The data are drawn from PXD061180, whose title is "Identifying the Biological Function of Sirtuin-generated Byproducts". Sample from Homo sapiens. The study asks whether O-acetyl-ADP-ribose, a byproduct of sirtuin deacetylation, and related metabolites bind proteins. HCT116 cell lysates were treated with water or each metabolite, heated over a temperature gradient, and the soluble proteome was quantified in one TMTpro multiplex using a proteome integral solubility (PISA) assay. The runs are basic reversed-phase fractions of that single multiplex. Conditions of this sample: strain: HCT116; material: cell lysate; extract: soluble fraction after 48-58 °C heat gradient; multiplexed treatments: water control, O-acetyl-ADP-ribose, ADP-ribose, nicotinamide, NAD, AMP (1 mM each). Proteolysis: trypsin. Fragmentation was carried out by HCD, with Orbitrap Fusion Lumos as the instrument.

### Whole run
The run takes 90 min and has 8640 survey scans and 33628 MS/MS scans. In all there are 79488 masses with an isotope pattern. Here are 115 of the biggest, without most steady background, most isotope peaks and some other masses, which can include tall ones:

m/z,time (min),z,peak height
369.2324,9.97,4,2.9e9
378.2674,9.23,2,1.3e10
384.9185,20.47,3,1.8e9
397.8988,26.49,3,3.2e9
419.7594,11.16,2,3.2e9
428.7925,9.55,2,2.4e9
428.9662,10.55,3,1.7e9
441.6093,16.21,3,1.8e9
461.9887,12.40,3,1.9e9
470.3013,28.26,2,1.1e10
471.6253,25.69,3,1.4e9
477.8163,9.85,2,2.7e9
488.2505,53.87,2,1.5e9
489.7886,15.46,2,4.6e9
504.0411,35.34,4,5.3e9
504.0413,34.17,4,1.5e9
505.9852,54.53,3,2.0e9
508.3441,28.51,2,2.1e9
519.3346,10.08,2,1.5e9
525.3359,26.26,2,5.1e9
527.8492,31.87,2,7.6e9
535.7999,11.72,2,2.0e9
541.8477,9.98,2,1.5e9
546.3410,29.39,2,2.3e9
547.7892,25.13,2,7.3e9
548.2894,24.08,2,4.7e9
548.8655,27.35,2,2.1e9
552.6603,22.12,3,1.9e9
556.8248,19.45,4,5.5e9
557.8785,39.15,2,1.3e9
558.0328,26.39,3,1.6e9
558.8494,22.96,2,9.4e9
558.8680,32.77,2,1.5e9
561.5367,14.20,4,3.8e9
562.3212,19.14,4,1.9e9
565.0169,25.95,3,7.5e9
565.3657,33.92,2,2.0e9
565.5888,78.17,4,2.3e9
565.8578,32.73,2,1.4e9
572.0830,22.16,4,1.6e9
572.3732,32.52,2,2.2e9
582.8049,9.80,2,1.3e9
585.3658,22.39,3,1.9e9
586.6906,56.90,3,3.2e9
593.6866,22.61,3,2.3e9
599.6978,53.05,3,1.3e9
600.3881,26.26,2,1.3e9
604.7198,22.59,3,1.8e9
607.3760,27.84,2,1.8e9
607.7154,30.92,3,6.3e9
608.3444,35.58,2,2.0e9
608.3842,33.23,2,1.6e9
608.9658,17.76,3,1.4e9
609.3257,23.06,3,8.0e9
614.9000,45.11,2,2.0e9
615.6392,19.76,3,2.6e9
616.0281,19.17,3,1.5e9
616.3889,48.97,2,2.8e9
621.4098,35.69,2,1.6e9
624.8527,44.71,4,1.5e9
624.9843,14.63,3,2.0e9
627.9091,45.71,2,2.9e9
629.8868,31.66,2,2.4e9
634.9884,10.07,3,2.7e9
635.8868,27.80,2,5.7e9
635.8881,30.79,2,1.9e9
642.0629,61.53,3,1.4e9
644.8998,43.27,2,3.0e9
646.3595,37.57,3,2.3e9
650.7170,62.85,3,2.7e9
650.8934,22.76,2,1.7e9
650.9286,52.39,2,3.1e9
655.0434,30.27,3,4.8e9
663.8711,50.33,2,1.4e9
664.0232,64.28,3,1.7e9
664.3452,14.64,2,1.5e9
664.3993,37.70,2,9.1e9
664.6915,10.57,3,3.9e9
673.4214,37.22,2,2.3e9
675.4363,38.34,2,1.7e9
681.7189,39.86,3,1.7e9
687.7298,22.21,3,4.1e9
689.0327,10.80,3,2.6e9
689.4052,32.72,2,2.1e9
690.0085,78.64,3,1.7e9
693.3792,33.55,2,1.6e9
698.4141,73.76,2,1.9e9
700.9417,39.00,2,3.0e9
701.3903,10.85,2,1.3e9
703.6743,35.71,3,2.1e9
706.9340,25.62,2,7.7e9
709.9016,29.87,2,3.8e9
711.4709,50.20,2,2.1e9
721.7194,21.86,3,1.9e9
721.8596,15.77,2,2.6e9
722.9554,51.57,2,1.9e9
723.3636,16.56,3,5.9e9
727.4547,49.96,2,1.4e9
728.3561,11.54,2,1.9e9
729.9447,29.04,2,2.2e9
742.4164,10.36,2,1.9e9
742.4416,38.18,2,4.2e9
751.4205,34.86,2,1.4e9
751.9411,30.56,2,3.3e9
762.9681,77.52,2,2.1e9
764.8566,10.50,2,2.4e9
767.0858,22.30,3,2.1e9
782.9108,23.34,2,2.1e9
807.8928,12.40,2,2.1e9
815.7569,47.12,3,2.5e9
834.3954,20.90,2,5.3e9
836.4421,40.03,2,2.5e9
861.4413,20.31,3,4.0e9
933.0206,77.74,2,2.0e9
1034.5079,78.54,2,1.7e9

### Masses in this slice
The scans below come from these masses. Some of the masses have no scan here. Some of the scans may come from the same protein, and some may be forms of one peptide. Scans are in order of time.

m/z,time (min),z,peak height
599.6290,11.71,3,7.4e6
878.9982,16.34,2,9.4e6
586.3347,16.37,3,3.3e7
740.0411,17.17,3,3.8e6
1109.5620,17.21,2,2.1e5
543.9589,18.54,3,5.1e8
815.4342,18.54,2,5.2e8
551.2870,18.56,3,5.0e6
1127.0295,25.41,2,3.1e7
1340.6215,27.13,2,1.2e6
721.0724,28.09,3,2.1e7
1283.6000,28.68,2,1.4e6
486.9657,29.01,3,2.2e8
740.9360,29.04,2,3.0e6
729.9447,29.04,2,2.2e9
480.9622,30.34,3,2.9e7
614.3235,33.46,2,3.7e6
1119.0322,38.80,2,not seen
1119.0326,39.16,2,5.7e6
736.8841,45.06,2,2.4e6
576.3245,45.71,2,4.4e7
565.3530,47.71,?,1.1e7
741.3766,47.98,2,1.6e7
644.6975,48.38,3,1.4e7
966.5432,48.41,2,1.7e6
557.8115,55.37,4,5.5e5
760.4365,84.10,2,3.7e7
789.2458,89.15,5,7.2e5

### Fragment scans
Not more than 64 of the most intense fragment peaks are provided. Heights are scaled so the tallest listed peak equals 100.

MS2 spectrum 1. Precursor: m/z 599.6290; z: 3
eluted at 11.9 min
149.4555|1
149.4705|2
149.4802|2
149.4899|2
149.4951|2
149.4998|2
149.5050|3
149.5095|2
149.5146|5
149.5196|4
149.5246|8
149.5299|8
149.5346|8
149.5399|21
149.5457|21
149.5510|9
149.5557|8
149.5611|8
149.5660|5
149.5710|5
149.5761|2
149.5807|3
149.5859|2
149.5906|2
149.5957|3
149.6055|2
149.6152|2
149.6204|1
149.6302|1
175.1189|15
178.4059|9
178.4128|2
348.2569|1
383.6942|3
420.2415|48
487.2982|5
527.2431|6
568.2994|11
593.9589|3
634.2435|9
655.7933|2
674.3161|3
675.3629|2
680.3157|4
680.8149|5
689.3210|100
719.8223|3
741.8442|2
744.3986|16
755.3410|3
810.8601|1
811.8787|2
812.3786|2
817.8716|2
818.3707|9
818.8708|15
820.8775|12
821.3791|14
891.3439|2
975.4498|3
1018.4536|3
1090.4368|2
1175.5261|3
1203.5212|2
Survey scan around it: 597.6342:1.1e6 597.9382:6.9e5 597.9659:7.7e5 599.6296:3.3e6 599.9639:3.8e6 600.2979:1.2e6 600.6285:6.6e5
Fragment assignments: 175.12 = y1; 487.30 = y4; 744.40 = y7; 689.32 = y14^2; 420.24 = b1; 675.36 = b4; 1018.45 = y10-NH3; 680.32 = y14-H2O^2; 680.81 = y14-NH3^2
Peptide matches:
1) [+304.2071]-DPSASPGDAGEQAIR and a sodium ion in place of a proton (+21.982 Da), position not fixed by the fragments | 40%

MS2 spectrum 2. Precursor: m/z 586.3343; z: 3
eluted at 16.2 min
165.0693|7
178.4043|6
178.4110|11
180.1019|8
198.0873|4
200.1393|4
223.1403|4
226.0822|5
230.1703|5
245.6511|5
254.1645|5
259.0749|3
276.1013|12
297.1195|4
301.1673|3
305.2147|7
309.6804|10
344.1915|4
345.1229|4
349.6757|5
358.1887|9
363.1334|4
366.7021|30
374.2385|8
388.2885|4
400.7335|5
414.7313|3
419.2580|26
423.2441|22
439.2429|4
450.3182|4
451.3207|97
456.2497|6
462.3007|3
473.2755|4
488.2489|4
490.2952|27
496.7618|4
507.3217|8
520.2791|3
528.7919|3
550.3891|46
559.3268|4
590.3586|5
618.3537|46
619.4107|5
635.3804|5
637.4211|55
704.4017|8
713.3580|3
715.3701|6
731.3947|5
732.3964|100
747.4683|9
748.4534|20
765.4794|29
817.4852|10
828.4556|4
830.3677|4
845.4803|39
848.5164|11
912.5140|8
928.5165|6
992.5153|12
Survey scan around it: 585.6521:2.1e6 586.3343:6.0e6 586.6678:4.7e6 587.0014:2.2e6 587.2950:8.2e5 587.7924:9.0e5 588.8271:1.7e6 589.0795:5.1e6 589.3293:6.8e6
Fragment assignments: 451.32 = y1; 550.39 = y2; 637.42 = y3; 765.48 = y4; 912.51 = y5; 419.26 = b1; 490.30 = b2; 618.35 = b3; 732.40 = b4; 845.48 = b5; 992.52 = b6; 619.41 = y3-H2O; 747.47 = y4-H2O; 748.45 = y4-NH3; 374.24 = y4-H2O^2; 848.52 = y5-CH4SO; 715.37 = b4-NH3; 828.46 = b5-NH3; 928.52 = b6-CH4SO; 462.30 = a2; 590.36 = a3; 704.40 = a4; 817.49 = a5; 276.10 = int(M[+15.9949]Q); 345.12 = int(M[+15.9949]QS-H2O); 363.13 = int(M[+15.9949]QS); 305.21 = tag ion
Peptide matches:
1) [+304.2071]-NAQNLM[+15.9949]QSVK[+304.2071] | 99%

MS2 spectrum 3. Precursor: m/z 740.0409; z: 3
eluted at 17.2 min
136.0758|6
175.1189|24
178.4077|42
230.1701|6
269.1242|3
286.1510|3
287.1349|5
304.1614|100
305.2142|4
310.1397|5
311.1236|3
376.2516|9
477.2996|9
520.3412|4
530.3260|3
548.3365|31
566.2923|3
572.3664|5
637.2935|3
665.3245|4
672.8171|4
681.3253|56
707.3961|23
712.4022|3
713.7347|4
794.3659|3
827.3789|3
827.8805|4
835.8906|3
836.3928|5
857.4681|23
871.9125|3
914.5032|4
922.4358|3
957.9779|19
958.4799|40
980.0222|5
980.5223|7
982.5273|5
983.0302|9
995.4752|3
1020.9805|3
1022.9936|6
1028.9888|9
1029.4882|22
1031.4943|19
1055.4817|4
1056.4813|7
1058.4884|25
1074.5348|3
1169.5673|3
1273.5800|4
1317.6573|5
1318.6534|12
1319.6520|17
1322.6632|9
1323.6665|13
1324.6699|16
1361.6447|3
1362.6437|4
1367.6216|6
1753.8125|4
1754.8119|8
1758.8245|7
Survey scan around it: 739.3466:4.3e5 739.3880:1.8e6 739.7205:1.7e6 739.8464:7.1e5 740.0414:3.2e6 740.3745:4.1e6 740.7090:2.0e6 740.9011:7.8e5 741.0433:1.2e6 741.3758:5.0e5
Fragment assignments: 175.12 = y1; 304.16 = y2; 665.32 = y5; 794.37 = y6; 1361.64 = y11; 681.33 = y11^2; 835.89 = y14^2; 376.25 = b1; 477.30 = b2; 548.34 = b3; 857.47 = b6; 957.98 = b15^2; 286.15 = y2-H2O; 287.13 = y2-NH3; 1273.58 = y10-NH3; 637.29 = y10-NH3^2; 672.82 = y11-NH3^2; 827.38 = y14-NH3^2; 530.33 = b3-H2O; 520.34 = a3; 310.14 = int(PPD); 305.21 = tag ion; 827.88 = y14-NH3^2 13C; 836.39 = y14^2 13C; 958.48 = b15^2 13C; 1362.64 = y11 13C
Peptide matches:
1) [+304.2071]-ATAPPDAPNREEVFDER | 99%

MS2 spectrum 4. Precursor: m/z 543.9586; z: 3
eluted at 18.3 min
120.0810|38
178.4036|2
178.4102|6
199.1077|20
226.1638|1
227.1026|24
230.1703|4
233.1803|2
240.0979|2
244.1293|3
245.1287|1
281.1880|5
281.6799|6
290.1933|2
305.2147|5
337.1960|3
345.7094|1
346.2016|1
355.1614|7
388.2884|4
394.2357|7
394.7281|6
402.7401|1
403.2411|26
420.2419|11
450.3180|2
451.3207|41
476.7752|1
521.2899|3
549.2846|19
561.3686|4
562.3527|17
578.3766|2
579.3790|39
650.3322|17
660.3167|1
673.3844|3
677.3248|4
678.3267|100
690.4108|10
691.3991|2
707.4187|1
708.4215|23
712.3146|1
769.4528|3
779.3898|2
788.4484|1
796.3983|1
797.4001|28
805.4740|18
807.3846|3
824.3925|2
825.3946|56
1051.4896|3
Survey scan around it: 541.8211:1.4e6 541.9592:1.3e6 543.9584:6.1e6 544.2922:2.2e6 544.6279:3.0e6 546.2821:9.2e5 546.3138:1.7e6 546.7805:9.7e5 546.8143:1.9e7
Fragment assignments: 451.32 = y1; 226.16 = y1^2; 579.38 = y2; 290.19 = y2^2; 708.42 = y3; 805.47 = y4; 403.24 = y4^2; 476.78 = y5^2; 420.24 = b1; 549.28 = b2; 678.33 = b3; 825.39 = b4; 1051.49 = b6; 561.37 = y2-H2O; 562.35 = y2-NH3; 281.68 = y2-NH3^2; 690.41 = y3-H2O; 691.40 = y3-NH3; 345.71 = y3-H2O^2; 346.20 = y3-NH3^2; 788.45 = y4-NH3; 394.24 = y4-H2O^2; 394.73 = y4-NH3^2; 660.32 = b3-H2O; 807.38 = b4-H2O; 521.29 = a2; 650.33 = a3; 797.40 = a4; 199.11 = int(PE-CO); 227.10 = int(PE); 245.13 = int(FP); 355.16 = int(PEQ); 120.08 = immonium F; 305.21 = tag ion
Peptide matches:
1) [+304.2071]-DEEFPEQK[+304.2071] | 99%

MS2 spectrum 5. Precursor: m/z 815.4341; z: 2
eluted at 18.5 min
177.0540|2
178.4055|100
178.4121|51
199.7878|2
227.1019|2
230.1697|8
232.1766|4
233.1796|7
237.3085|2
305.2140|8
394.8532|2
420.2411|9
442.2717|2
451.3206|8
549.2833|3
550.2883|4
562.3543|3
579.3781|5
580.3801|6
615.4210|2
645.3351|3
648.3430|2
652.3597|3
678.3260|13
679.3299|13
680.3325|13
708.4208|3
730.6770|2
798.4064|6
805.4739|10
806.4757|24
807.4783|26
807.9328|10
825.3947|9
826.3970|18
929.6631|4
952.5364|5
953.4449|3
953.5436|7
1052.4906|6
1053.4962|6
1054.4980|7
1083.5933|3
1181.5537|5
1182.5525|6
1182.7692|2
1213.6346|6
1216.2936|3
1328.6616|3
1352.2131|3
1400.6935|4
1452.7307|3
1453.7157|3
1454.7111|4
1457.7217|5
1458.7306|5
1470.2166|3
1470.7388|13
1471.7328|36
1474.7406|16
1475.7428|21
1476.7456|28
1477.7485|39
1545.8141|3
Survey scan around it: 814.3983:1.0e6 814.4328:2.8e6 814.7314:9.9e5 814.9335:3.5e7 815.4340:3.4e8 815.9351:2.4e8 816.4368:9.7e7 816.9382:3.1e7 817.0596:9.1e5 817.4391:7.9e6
The same neutral mass as scan 4, in a different charge state and at about the same time. Recurring here: that scan's b1, b2, b3, b4, y1, y2, y3 and y4.
Fragment assignments: 451.32 = y1; 579.38 = y2; 708.42 = y3; 805.47 = y4; 952.54 = y5; 420.24 = b1; 549.28 = b2; 678.33 = b3; 825.39 = b4; 562.35 = y2-NH3; 305.21 = tag ion
Peptide matches:
1) [+304.2071]-DEEFPEQK[+304.2071] | 90%

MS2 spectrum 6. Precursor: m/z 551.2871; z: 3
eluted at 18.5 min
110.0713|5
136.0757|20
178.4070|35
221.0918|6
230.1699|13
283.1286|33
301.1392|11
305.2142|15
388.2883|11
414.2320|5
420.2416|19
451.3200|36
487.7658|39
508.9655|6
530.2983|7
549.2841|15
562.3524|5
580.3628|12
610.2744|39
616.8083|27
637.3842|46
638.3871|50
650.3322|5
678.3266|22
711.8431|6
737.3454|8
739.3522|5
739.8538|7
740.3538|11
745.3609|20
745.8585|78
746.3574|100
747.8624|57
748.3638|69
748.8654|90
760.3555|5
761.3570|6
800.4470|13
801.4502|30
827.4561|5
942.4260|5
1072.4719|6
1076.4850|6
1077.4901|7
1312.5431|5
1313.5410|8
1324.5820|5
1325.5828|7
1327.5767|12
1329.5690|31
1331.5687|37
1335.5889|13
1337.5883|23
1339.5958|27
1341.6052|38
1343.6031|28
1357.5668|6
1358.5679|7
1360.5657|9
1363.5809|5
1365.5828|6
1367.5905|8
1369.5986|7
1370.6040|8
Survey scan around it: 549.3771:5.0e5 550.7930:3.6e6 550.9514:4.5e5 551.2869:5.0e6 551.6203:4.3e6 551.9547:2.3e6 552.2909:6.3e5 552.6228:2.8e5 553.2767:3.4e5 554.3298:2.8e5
Fragment assignments: 451.32 = y1; 827.46 = y4; 414.23 = y4^2; 487.77 = y5^2; 616.81 = y7^2; 420.24 = b1; 549.28 = b2; 678.33 = b3; 562.35 = y2-NH3; 650.33 = a3; 305.21 = tag ion
Peptide matches:
1) [+304.2071]-DEEFPEQK[+304.2071] plus a sodium ion in place of a proton (+21.982 Da), site not determined | 40%

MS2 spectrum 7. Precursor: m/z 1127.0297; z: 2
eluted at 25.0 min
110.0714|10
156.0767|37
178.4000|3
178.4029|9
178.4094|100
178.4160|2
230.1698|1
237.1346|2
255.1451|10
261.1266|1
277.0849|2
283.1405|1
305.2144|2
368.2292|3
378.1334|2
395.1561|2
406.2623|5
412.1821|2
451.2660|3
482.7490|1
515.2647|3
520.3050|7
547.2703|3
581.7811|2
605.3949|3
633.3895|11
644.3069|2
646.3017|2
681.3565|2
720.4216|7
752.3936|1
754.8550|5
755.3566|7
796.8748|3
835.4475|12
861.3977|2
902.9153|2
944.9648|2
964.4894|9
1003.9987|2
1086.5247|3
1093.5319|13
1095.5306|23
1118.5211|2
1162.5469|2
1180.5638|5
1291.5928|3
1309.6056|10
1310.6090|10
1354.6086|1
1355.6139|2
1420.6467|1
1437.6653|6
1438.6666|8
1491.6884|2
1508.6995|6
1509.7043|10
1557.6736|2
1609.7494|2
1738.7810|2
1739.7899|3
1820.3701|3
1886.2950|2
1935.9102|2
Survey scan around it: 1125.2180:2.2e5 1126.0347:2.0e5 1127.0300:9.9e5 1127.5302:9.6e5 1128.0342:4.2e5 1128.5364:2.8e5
Fragment assignments: 156.08 = y1; 255.15 = y2; 368.23 = y3; 515.26 = y4; 644.31 = y5; 406.26 = b1; 520.31 = b2; 633.39 = b3; 720.42 = b4; 835.45 = b5; 964.49 = b6; 1093.53 = b7; 1180.56 = b8; 1309.61 = b9; 1437.67 = b10; 1508.70 = b11; 1609.75 = b12; 1738.78 = b13; 237.13 = y2-H2O; 451.27 = y4-CH4SO; 681.36 = y6-CH4SO; 752.39 = y7-CH4SO; 1354.61 = y12-CH4SO; 1162.55 = b8-H2O; 1291.59 = b9-H2O; 1420.65 = b10-NH3; 1491.69 = b11-NH3; 605.39 = a3; 1118.52 = p-NH3^2; 261.13 = int(M[+15.9949]L); 277.08 = int(EM[+15.9949]); 378.13 = int(TEM[+15.9949]); 110.07 = immonium H; 305.21 = tag ion; 1310.61 = b9 13C; 1355.61 = y12-CH4SO 13C; 1438.67 = b10 13C; 1509.70 = b11 13C; 1739.79 = b13 13C
Peptide matches:
1) [+304.2071]-TNISDEESEQATEM[+15.9949]LVH | 99%

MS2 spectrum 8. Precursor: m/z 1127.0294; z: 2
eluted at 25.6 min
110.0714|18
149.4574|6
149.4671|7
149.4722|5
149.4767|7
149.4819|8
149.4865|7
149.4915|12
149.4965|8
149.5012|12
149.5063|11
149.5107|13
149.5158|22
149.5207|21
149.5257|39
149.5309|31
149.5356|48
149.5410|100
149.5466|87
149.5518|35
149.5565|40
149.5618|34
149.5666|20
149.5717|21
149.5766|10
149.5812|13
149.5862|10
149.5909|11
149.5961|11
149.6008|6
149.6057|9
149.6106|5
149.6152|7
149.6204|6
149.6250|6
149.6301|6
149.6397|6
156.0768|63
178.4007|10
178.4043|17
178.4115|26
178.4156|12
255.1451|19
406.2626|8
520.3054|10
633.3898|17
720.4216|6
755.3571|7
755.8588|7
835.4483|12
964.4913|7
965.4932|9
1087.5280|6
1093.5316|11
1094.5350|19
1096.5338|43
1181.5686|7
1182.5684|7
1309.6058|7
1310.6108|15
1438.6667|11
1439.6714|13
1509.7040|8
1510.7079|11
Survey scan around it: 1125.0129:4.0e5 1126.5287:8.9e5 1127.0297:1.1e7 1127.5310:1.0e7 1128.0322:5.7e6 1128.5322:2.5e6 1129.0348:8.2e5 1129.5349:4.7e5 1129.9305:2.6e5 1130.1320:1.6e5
Same precursor as scan 7. Shared peaks include that scan's b3, b4, b5, b6, b7, b9, y1 and y2.
Fragment assignments: 156.08 = y1; 255.15 = y2; 406.26 = b1; 520.31 = b2; 633.39 = b3; 720.42 = b4; 835.45 = b5; 964.49 = b6; 1093.53 = b7; 1309.61 = b9; 1096.53 = y10-CH4SO; 110.07 = immonium H; 965.49 = b6 13C
Peptide matches:
1) [+304.2071]-TNISDEESEQATEM[+15.9949]LVH | 99%

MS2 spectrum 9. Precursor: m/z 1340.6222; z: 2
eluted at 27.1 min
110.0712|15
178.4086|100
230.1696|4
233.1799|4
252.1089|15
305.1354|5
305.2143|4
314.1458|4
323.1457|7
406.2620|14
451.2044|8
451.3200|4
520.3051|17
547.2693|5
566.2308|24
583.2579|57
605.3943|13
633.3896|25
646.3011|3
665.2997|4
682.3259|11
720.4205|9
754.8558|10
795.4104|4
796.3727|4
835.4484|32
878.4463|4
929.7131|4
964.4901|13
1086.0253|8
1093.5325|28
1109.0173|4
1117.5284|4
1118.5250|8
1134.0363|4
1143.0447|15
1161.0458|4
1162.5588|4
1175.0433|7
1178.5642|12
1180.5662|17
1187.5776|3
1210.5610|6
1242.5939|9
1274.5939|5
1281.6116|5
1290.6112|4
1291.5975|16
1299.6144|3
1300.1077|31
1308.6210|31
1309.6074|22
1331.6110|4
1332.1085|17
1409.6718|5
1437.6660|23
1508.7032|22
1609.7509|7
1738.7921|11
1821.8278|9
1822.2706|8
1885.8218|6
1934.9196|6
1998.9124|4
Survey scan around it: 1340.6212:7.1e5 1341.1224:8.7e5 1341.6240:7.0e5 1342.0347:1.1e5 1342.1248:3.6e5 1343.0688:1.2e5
Against scan 7, this peptide measures about 427.18 Da heavier. Recurring here: scan 7's b6, b7, b8, b9, b10, b11, b12 and b13. Moved by the same mass: scan 7's y1 to 583.26 (y5 here), y2 to 682.33 (y6 here), y3 to 795.41 (y7 here).
Fragment assignments: 583.26 = y5; 682.33 = y6; 795.41 = y7; 406.26 = b1; 520.31 = b2; 633.39 = b3; 720.42 = b4; 835.45 = b5; 964.49 = b6; 1093.53 = b7; 1180.57 = b8; 1309.61 = b9; 1437.67 = b10; 1508.70 = b11; 1609.75 = b12; 1738.79 = b13; 1885.82 = b14; 1998.91 = b15; 1175.04 = b18^2; 1210.56 = b19^2; 1274.59 = b20^2; 314.15 = y3-H2O; 566.23 = y5-NH3; 665.30 = y6-NH3; 878.45 = y8-CH4SO; 1162.56 = b8-H2O; 1291.60 = b9-H2O; 1821.83 = b14-CH4SO; 1934.92 = b15-CH4SO; 1109.02 = b17-H2O^2; 605.39 = a3; 1281.61 = a9; 1409.67 = a10; 1308.62 = p-CH4SO^2; 1331.61 = p-H2O^2; 1332.11 = p-NH3^2; 252.11 = int(HN); 323.15 = int(HNA); 451.20 = int(HNAQ); 110.07 = immonium H; 305.21 = tag ion
Peptide matches:
1) [+304.2071]-TNISDEESEQATEM[+15.9949]LVHNAQN | 99%

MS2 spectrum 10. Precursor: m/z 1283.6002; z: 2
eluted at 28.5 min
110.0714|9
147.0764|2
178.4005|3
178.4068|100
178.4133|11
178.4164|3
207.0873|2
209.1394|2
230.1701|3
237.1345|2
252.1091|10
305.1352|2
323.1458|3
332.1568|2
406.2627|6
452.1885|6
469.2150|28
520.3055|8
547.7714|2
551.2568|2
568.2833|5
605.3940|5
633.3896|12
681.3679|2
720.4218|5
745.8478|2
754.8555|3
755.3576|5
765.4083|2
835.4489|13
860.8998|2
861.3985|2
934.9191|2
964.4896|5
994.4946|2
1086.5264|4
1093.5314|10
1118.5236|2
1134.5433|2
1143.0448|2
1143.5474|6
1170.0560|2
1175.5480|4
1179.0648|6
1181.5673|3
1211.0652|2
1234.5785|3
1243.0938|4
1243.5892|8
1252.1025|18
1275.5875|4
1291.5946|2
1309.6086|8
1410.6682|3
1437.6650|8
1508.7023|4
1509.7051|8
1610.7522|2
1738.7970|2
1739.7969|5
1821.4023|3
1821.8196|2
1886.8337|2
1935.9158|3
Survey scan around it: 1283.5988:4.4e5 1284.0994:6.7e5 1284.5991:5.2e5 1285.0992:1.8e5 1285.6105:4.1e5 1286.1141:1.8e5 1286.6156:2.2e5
Compared with scan 9, the neutral mass is about 114.04 Da lighter. Recurring here: scan 9's b4, b5, b6, b7, b9, b10, b11 and b13. Moved by the same mass: scan 9's y5 to 469.22 (y4 here), y6 to 568.28 (y5 here), y7 to 681.37 (y6 here).
Fragment assignments: 147.08 = y1; 332.16 = y3; 469.22 = y4; 568.28 = y5; 681.37 = y6; 406.26 = b1; 520.31 = b2; 633.39 = b3; 720.42 = b4; 835.45 = b5; 964.49 = b6; 1093.53 = b7; 1309.61 = b9; 1437.67 = b10; 1508.70 = b11; 1738.80 = b13; 452.19 = y4-NH3; 551.26 = y5-NH3; 994.49 = y9-CH4SO; 1291.59 = b9-H2O; 605.39 = a3; 323.15 = int(HNA); 110.07 = immonium H
Peptide matches:
1) [+304.2071]-TNISDEESEQATEM[+15.9949]LVHNAQ | 99%

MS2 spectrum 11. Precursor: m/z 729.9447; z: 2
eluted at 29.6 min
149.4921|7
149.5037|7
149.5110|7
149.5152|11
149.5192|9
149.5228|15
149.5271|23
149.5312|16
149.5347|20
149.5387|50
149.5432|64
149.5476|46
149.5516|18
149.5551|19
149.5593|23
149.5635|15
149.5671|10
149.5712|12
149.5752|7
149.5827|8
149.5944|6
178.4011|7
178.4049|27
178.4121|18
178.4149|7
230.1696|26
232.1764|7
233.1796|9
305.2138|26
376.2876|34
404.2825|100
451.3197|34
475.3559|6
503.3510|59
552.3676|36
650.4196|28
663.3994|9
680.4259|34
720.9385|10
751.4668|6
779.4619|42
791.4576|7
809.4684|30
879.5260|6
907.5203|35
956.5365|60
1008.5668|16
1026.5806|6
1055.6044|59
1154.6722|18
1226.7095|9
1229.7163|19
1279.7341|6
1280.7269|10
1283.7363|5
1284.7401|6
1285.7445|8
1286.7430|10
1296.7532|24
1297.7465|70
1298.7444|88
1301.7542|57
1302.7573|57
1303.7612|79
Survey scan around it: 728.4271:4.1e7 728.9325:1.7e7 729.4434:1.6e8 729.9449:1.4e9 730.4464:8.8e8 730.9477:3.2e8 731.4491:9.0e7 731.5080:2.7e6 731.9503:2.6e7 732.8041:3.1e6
Fragment assignments: 451.32 = y1; 552.37 = y2; 680.43 = y3; 809.47 = y4; 956.54 = y5; 1055.60 = y6; 404.28 = b1; 503.35 = b2; 650.42 = b3; 779.46 = b4; 907.52 = b5; 1008.57 = b6; 663.40 = y3-NH3; 791.46 = y4-H2O; 376.29 = a1; 475.36 = a2; 751.47 = a4; 879.53 = a5; 720.94 = p-H2O^2; 305.21 = tag ion
Peptide matches:
1) [+304.2071]-VVFEQTK[+304.2071] | 99%

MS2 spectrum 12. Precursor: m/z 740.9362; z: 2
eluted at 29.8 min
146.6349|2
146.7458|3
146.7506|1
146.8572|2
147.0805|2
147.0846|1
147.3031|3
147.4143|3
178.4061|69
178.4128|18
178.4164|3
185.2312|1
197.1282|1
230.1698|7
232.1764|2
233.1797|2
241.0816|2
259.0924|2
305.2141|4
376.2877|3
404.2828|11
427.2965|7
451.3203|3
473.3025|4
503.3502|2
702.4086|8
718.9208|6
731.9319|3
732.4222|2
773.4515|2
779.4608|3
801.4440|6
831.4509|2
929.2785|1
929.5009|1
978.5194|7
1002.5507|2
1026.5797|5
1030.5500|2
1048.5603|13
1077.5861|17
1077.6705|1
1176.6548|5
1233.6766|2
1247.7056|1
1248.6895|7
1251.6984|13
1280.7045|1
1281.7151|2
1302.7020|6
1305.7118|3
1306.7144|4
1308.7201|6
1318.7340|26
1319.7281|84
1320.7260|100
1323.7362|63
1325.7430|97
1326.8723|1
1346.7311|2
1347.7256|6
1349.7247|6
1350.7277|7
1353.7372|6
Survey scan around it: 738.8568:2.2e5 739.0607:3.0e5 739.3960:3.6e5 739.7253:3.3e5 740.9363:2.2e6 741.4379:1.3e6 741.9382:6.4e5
Fragment assignments: 451.32 = y1; 831.45 = y4; 978.52 = y5; 1077.59 = y6; 404.28 = b1; 503.35 = b2; 801.44 = b4; 929.50 = b5; 1030.55 = b6; 376.29 = a1; 773.45 = a4; 1002.55 = a6; 731.93 = p-H2O^2; 732.42 = p-NH3^2; 305.21 = tag ion
Peptide matches:
1) [+304.2071]-VVFEQTK[+304.2071] plus a sodium ion in place of a proton (+21.982 Da), site not determined | 40%

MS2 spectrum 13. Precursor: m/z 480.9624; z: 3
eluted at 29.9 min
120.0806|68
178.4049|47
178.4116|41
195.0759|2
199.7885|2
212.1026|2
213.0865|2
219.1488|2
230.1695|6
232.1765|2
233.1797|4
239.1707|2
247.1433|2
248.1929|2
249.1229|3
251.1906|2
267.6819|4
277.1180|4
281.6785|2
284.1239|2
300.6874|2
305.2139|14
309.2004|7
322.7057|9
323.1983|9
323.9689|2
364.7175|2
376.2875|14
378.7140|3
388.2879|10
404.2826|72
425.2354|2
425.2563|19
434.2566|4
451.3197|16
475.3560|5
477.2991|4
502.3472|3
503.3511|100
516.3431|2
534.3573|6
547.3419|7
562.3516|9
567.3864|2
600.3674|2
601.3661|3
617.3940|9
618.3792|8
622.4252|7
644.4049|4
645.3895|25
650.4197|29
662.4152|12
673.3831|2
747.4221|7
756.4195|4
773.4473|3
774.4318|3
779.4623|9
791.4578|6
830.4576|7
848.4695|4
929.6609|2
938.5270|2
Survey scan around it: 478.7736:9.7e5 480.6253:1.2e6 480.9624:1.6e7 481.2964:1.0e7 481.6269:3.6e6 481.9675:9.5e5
Relative to scan 11, this peptide measures about 18.01 Da lighter. The peaks in common include scan 11's b1, b2, b3, b4 and y1. Moved by the same mass: scan 11's y2 to 534.36, y3 to 662.42, y4 to 791.46, y5 to 938.53.
Fragment assignments: 451.32 = y1; 534.36 = y2; 267.68 = y2^2; 662.42 = y3; 791.46 = y4; 938.53 = y5; 404.28 = b1; 503.35 = b2; 650.42 = b3; 779.46 = b4; 516.34 = y2-H2O; 644.40 = y3-H2O; 645.39 = y3-NH3; 322.71 = y3-H2O^2; 323.20 = y3-NH3^2; 773.45 = y4-H2O; 774.43 = y4-NH3; 376.29 = a1; 475.36 = a2; 622.43 = a3; 212.10 = int(QT[-18.0106]); 219.15 = int(VF-CO); 247.14 = int(VF); 249.12 = int(FE-CO); 277.12 = int(FE); 120.08 = immonium F; 305.21 = tag ion
Peptide matches:
1) [+304.2071]-VVFEQT[-18.0106]K[+304.2071] | 90%

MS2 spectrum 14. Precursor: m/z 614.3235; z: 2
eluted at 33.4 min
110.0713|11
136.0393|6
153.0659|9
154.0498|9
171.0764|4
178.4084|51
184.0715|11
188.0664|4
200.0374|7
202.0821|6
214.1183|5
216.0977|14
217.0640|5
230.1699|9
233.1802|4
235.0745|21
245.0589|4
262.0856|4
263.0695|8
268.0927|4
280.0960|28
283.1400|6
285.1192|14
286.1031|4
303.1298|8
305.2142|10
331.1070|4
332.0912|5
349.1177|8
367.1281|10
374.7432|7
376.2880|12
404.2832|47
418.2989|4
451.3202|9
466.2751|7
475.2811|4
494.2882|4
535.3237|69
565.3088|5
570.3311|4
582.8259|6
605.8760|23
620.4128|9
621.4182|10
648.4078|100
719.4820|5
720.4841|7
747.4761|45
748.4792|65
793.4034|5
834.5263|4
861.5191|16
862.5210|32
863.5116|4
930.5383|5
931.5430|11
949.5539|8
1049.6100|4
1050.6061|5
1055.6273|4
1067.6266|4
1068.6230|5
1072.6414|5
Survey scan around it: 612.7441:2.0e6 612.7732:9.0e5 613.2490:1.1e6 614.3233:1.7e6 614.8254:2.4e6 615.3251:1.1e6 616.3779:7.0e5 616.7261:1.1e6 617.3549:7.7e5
Fragment assignments: 280.10 = y2; 367.13 = y3; 404.28 = b1; 535.32 = b2; 648.41 = b3; 747.48 = b4; 861.52 = b5; 216.10 = y2-CH4SO; 262.09 = y2-H2O; 263.07 = y2-NH3; 303.13 = y3-CH4SO; 349.12 = y3-H2O; 930.54 = b6-H2O; 376.29 = a1; 620.41 = a3; 719.48 = a4; 184.07 = int(NS-H2O); 202.08 = int(NS); 214.12 = int(VN); 217.06 = int(SM[+15.9949]-H2O); 235.07 = int(SM[+15.9949]); 305.21 = tag ion
Peptide matches:
1) [+304.2071]-VMLVNSM[+15.9949]N | 99%

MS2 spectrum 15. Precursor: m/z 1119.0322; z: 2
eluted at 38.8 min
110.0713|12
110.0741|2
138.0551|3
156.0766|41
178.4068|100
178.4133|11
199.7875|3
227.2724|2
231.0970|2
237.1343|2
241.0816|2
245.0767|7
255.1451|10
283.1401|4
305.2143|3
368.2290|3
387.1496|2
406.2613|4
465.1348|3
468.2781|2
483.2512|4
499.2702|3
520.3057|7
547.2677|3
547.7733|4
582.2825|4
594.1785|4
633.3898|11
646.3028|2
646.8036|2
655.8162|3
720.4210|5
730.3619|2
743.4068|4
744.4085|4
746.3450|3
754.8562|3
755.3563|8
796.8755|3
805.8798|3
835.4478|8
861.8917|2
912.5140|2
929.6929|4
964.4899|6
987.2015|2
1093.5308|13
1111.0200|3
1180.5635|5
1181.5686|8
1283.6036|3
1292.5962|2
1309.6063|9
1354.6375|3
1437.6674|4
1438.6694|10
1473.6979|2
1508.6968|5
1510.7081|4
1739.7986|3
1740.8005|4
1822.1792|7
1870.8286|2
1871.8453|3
Compared with scan 8, the neutral mass is about 15.99 Da lighter. The peaks in common include that scan's b3, b4, b5, b6, b7, b9, y1 and y2.
Fragment assignments: 156.08 = y1; 255.15 = y2; 368.23 = y3; 499.27 = y4; 406.26 = b1; 520.31 = b2; 633.39 = b3; 720.42 = b4; 835.45 = b5; 964.49 = b6; 1093.53 = b7; 1180.56 = b8; 1309.61 = b9; 1437.67 = b10; 1508.70 = b11; 237.13 = y2-H2O; 110.07 = immonium H; 305.21 = tag ion
Peptide matches:
1) [+304.2071]-TNISDEESEQATEMLVH | 99%

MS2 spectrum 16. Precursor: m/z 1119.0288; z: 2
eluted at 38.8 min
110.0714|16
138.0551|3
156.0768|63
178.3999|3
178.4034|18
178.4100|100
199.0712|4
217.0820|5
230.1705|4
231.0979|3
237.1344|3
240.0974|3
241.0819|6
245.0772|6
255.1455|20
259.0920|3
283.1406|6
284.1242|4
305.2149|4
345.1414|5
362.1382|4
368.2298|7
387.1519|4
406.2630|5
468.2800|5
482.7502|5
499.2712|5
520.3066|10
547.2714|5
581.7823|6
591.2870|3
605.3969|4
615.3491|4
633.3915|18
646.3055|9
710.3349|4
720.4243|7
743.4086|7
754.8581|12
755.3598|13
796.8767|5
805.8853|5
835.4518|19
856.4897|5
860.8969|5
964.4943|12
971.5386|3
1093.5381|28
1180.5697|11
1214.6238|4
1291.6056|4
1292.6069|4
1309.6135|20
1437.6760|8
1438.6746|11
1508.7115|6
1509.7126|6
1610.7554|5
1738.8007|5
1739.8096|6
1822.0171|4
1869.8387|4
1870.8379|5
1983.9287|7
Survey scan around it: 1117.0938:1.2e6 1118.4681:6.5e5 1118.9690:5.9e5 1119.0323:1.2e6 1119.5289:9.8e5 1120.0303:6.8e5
Same precursor as scan 15 and at about the same time. Shared peaks include that scan's b8, b9, b10, b11, y1, y2, y3 and y4.
Fragment assignments: 156.08 = y1; 255.15 = y2; 368.23 = y3; 499.27 = y4; 406.26 = b1; 520.31 = b2; 633.39 = b3; 720.42 = b4; 835.45 = b5; 964.49 = b6; 1093.54 = b7; 1180.57 = b8; 1309.61 = b9; 1437.68 = b10; 1508.71 = b11; 1738.80 = b13; 1869.84 = b14; 237.13 = y2-H2O; 1291.61 = b9-H2O; 605.40 = a3; 199.07 = int(ES-H2O); 217.08 = int(ES); 231.10 = int(TE); 241.08 = int(EE-H2O); 245.08 = int(DE); 259.09 = int(EE); 345.14 = int(SEQ); 362.14 = int(TEM); 110.07 = immonium H; 305.21 = tag ion; 1292.61 = b9-H2O 13C; 1438.67 = b10 13C; 1509.71 = b11 13C; 1739.81 = b13 13C; 1870.84 = b14 13C
Peptide matches:
1) [+304.2071]-TNISDEESEQATEMLVH | 99%

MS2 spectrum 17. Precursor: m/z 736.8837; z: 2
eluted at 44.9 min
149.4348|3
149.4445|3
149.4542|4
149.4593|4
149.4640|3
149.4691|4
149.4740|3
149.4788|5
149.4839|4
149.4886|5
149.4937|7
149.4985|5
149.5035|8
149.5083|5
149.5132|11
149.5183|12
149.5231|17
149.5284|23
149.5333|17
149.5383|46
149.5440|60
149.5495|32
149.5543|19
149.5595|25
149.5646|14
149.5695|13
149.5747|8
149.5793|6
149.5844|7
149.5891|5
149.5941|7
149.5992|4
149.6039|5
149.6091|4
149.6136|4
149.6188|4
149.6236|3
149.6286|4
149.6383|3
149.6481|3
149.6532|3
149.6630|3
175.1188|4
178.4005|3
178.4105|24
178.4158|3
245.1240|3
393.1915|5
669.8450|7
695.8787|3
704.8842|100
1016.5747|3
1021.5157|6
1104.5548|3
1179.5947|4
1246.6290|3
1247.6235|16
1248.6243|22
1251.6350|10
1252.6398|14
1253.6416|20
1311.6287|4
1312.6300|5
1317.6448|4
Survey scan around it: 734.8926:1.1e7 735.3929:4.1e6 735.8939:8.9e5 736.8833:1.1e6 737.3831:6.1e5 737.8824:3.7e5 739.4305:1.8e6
Fragment assignments: 175.12 = y1; 393.19 = y3; 1021.52 = y9; 245.12 = y2-NH3; 1016.57 = b7-CH4SO; 704.88 = p-CH4SO^2
Peptide matches:
1) [+304.2071]-M[+15.9949]ALLMAEMSR | 90%

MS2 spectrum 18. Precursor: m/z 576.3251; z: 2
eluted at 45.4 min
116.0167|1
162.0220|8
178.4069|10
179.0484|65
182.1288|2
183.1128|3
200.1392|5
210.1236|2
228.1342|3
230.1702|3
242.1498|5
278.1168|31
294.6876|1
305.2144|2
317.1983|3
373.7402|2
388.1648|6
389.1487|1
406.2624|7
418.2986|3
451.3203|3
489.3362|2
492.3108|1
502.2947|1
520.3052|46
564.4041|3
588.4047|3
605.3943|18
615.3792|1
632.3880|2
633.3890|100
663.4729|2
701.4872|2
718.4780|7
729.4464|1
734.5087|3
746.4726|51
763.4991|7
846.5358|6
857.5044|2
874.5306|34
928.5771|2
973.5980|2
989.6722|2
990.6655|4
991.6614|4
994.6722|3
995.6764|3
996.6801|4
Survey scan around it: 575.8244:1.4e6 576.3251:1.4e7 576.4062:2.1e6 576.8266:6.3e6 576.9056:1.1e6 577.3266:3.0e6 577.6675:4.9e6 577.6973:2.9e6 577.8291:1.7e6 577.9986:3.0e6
Fragment assignments: 179.05 = y1; 278.12 = y2; 406.26 = b1; 520.31 = b2; 633.39 = b3; 746.47 = b4; 874.53 = b5; 973.60 = b6; 388.16 = y3-H2O; 389.15 = y3-NH3; 502.29 = b2-H2O; 615.38 = b3-H2O; 729.45 = b4-NH3; 857.50 = b5-NH3; 492.31 = a2; 605.39 = a3; 718.48 = a4; 846.54 = a5; 200.14 = int(NL-CO); 228.13 = int(NL); 242.15 = int(LQ); 305.21 = tag ion
Peptide matches:
1) [+304.2071]-TNLLQVC[+57.0215] | 99%

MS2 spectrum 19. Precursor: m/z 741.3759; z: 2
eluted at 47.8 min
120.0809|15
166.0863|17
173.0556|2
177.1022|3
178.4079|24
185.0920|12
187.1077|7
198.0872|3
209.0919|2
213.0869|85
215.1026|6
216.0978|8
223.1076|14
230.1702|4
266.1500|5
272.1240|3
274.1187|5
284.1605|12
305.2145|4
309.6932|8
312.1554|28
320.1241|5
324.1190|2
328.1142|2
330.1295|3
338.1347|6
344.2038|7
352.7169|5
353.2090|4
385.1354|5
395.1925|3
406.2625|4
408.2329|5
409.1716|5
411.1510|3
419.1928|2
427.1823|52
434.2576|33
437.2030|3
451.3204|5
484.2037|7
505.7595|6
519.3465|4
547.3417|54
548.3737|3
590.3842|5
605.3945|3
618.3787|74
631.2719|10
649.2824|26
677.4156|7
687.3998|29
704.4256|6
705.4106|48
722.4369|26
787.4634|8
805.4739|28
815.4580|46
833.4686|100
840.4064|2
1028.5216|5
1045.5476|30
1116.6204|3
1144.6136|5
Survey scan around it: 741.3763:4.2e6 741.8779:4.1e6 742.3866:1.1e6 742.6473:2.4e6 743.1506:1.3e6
Fragment assignments: 166.09 = y1; 223.11 = y2; 338.13 = y3; 437.20 = y4; 649.28 = y6; 434.26 = b1; 547.34 = b2; 618.38 = b3; 705.41 = b4; 833.47 = b5; 1045.55 = b7; 1144.61 = b8; 320.12 = y3-H2O; 419.19 = y4-H2O; 631.27 = y6-H2O; 687.40 = b4-H2O; 815.46 = b5-H2O; 1028.52 = b7-NH3; 406.26 = a1; 519.35 = a2; 590.38 = a3; 677.42 = a4; 805.47 = a5; 1116.62 = a8; 173.06 = int(DG); 185.09 = int(PD-CO); 187.11 = int(DV-CO); 198.09 = int(SQ-H2O); 213.09 = int(PD); 215.10 = int(DV); 216.10 = int(SQ); 272.12 = int(VDG); 312.16 = int(PDV); 330.13 = int(DVD); 427.18 = int(PDVD); 484.20 = int(PDVDG); 120.08 = immonium F; 305.21 = tag ion
Peptide matches:
1) [+304.2071]-ELASQPDVDGF | 99%

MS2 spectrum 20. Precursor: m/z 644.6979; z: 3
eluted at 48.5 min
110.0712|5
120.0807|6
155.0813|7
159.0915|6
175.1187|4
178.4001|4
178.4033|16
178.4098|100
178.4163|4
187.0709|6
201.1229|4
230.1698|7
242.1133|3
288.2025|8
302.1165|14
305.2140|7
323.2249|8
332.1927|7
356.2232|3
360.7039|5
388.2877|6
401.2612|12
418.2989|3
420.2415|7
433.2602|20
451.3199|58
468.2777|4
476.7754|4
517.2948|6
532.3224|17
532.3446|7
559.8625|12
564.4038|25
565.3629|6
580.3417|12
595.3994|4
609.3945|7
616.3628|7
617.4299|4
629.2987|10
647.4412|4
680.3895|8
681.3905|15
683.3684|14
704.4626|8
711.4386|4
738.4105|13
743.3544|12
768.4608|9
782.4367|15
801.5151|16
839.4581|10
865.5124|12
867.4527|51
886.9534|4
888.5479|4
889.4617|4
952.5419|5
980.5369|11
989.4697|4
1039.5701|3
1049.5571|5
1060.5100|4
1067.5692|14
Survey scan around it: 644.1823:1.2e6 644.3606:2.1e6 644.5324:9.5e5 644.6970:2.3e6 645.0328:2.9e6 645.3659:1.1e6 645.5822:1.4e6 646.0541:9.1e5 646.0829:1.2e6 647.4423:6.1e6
Fragment assignments: 451.32 = y1; 564.40 = y2; 711.44 = y3; 356.22 = y3^2; 768.46 = y4; 865.51 = y5; 433.26 = y5^2; 952.54 = y6; 476.78 = y6^2; 580.34 = b3; 681.39 = b4; 738.41 = b5; 867.45 = b6; 980.54 = b7; 1067.57 = b8; 647.44 = y3-CH4SO; 704.46 = y4-CH4SO; 801.52 = y5-CH4SO; 401.26 = y5-CH4SO^2; 888.55 = y6-CH4SO; 1049.56 = b8-H2O; 839.46 = a6; 1039.57 = a8; 242.11 = int(SPG); 302.12 = int(PGM[+15.9949]); 120.08 = immonium F; 305.21 = tag ion
Peptide matches:
1) [+304.2071]-GAFTGEISPGM[+15.9949]IK[+304.2071] | 99%

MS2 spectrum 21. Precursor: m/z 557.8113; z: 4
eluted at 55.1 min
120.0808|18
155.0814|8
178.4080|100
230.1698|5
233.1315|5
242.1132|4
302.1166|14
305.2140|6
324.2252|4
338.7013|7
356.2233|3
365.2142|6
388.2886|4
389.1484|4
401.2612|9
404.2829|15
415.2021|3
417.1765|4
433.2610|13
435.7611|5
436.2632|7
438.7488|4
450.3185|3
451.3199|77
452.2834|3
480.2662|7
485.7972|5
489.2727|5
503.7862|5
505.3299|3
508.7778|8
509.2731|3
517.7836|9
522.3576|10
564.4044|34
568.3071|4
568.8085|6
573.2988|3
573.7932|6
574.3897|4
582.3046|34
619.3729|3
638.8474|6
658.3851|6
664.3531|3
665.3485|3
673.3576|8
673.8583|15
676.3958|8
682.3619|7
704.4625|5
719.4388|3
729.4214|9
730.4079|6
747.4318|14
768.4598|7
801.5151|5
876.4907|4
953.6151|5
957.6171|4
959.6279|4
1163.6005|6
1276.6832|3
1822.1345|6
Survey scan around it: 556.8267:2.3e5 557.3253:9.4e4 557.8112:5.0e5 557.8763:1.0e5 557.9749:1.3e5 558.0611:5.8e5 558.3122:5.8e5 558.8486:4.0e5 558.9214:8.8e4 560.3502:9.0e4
Fragment assignments: none
Peptide matches: none found

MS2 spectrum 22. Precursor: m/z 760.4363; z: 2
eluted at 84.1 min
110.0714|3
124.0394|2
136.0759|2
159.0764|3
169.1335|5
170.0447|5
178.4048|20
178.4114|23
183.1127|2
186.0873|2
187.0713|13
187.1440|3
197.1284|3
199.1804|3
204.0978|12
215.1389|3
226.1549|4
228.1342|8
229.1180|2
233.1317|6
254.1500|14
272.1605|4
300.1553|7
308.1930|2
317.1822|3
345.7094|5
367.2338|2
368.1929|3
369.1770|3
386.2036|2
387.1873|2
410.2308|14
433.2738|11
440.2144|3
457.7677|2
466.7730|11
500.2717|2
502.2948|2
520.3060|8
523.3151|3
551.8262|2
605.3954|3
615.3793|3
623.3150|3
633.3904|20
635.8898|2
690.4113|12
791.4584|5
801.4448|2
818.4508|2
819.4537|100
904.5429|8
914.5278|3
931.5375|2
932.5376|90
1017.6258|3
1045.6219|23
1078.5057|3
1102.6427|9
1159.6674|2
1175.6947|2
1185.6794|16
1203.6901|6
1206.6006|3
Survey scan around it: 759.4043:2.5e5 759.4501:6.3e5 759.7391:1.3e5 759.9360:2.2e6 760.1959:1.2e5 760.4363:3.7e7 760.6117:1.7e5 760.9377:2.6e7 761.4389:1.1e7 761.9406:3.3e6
Fragment assignments: 204.10 = y2; 317.18 = y3; 433.27 = b1; 520.31 = b2; 633.39 = b3; 690.41 = b4; 819.45 = b5; 932.54 = b6; 1045.62 = b7; 1102.64 = b8; 1203.69 = b9; 186.09 = y2-H2O; 187.07 = y2-NH3; 300.16 = y3-NH3; 502.29 = b2-H2O; 615.38 = b3-H2O; 801.44 = b5-H2O; 914.53 = b6-H2O; 1185.68 = b9-H2O; 605.40 = a3; 791.46 = a5; 904.54 = a6; 1017.63 = a7; 1175.69 = a9; 159.08 = int(GT); 187.14 = int(TL-CO); 197.13 = int(TL-H2O); 215.14 = int(TL); 228.13 = int(LN); 254.15 = int(IGT-H2O); 272.16 = int(IGT); 386.20 = int(GTLN); 387.19 = int(SLGE)
Peptide matches:
1) [+304.2071]-QSLGELIGTLNA | 99%

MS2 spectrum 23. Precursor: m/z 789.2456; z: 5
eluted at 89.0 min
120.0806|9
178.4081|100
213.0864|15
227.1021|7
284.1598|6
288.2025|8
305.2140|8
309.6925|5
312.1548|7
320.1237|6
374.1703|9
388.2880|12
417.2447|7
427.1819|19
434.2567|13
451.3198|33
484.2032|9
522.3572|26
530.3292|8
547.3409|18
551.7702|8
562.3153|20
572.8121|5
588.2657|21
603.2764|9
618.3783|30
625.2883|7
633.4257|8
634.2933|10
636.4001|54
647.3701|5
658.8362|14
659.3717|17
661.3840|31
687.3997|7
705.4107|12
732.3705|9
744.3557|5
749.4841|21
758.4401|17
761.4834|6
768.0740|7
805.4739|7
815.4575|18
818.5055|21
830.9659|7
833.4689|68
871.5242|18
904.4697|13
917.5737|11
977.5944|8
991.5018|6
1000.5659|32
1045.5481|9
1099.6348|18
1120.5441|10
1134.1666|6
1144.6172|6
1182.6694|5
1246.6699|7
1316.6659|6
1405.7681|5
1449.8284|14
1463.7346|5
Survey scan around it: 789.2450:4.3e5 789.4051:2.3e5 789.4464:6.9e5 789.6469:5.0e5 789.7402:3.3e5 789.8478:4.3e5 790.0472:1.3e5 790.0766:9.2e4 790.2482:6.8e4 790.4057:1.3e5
Relative to scan 19, the neutral mass is about 2460.45 Da heavier. Shared peaks include that scan's b1, b2, b3, b4, b5, b7 and b8.
Fragment assignments: 451.32 = y1; 522.36 = y2; 636.40 = y3; 749.48 = y4; 977.59 = y6; 1449.83 = y10; 1134.17 = y16^2; 434.26 = b1; 547.34 = b2; 618.38 = b3; 705.41 = b4; 833.47 = b5; 1045.55 = b7; 1144.62 = b8; 1316.67 = b10; 1463.73 = b11; 687.40 = b4-H2O; 815.46 = b5-H2O; 805.47 = a5; 312.15 = int(PDV); 320.12 = int(DGF); 374.17 = int(PEF); 427.18 = int(PDVD); 484.20 = int(PDVDG); 588.27 = int(PEFVD); 633.43 = int(SLK[+304.2071]); 120.08 = immonium F; 305.21 = tag ion
Peptide matches:
1) [+304.2071]-ELASQPDVDGFLVGGASLK[+304.2071]PEFVDIINAK[+304.2071] | 99%

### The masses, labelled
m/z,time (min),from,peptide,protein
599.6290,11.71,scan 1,[+304.2071]-DPSASPGDAGEQAIR + a sodium ion in place of a proton (+21.982 Da) (site open) (only a guess),"VCL, if the peptide is right"
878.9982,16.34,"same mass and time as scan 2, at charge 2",[+304.2071]-NAQNLM[+15.9949]QSVK[+304.2071],VCL
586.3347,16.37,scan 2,[+304.2071]-NAQNLM[+15.9949]QSVK[+304.2071],VCL
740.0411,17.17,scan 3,[+304.2071]-ATAPPDAPNREEVFDER,VCL
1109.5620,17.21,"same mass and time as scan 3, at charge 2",[+304.2071]-ATAPPDAPNREEVFDER,VCL
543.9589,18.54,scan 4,[+304.2071]-DEEFPEQK[+304.2071],VCL
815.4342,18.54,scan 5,[+304.2071]-DEEFPEQK[+304.2071],VCL
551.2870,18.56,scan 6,[+304.2071]-DEEFPEQK[+304.2071] with a sodium ion in place of a proton (+21.982 Da) (unlocalised) (only a guess),"VCL, if the peptide is right"
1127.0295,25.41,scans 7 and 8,[+304.2071]-TNISDEESEQATEM[+15.9949]LVH,VCL
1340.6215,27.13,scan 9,[+304.2071]-TNISDEESEQATEM[+15.9949]LVHNAQN,VCL
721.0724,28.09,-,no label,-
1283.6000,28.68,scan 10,[+304.2071]-TNISDEESEQATEM[+15.9949]LVHNAQ,VCL
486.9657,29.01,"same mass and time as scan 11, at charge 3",[+304.2071]-VVFEQTK[+304.2071],TPI1
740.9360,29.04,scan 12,"[+304.2071]-VVFEQTK[+304.2071] and a sodium ion in place of a proton (+21.982 Da), position not fixed by the fragments (only a guess)","TPI1, if the peptide is right"
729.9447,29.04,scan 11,[+304.2071]-VVFEQTK[+304.2071],TPI1
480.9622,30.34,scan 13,[+304.2071]-VVFEQT[-18.0106]K[+304.2071],TPI1
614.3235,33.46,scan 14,[+304.2071]-VMLVNSM[+15.9949]N,VCL
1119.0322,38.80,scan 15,[+304.2071]-TNISDEESEQATEMLVH,VCL
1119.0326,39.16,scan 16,[+304.2071]-TNISDEESEQATEMLVH,VCL
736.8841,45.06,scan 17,[+304.2071]-M[+15.9949]ALLMAEMSR,VCL
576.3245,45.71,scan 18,[+304.2071]-TNLLQVC[+57.0215],VCL
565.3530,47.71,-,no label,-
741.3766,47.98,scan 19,[+304.2071]-ELASQPDVDGF,TPI1
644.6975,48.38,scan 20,[+304.2071]-GAFTGEISPGM[+15.9949]IK[+304.2071],TPI1
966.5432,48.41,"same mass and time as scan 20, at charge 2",[+304.2071]-GAFTGEISPGM[+15.9949]IK[+304.2071],TPI1
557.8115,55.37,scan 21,no label,-
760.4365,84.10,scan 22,[+304.2071]-QSLGELIGTLNA,TPI1
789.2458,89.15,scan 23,[+304.2071]-ELASQPDVDGFLVGGASLK[+304.2071]PEFVDIINAK[+304.2071],TPI1

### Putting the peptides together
- Scans 2, 3, 4, 5, 7, 8, 9, 10, 14, 15, 16, 17 and 18: 9 peptides of Vinculin (VCL, P18206). These scans cover residues 189-196, 613-629, 882-889, 994-1003, 1047-1053 and 1077-1103 of its 1134 residues. Scans 1 and 6 may belong here too.
- Scans 11, 13, 19, 20, 22 and 23: 5 peptides of Triosephosphate isomerase (TPI1, P60174). These scans cover residues 20-31, 73-85, 143-149 and 220-248 of its 249 residues. Scan 12 may belong here too.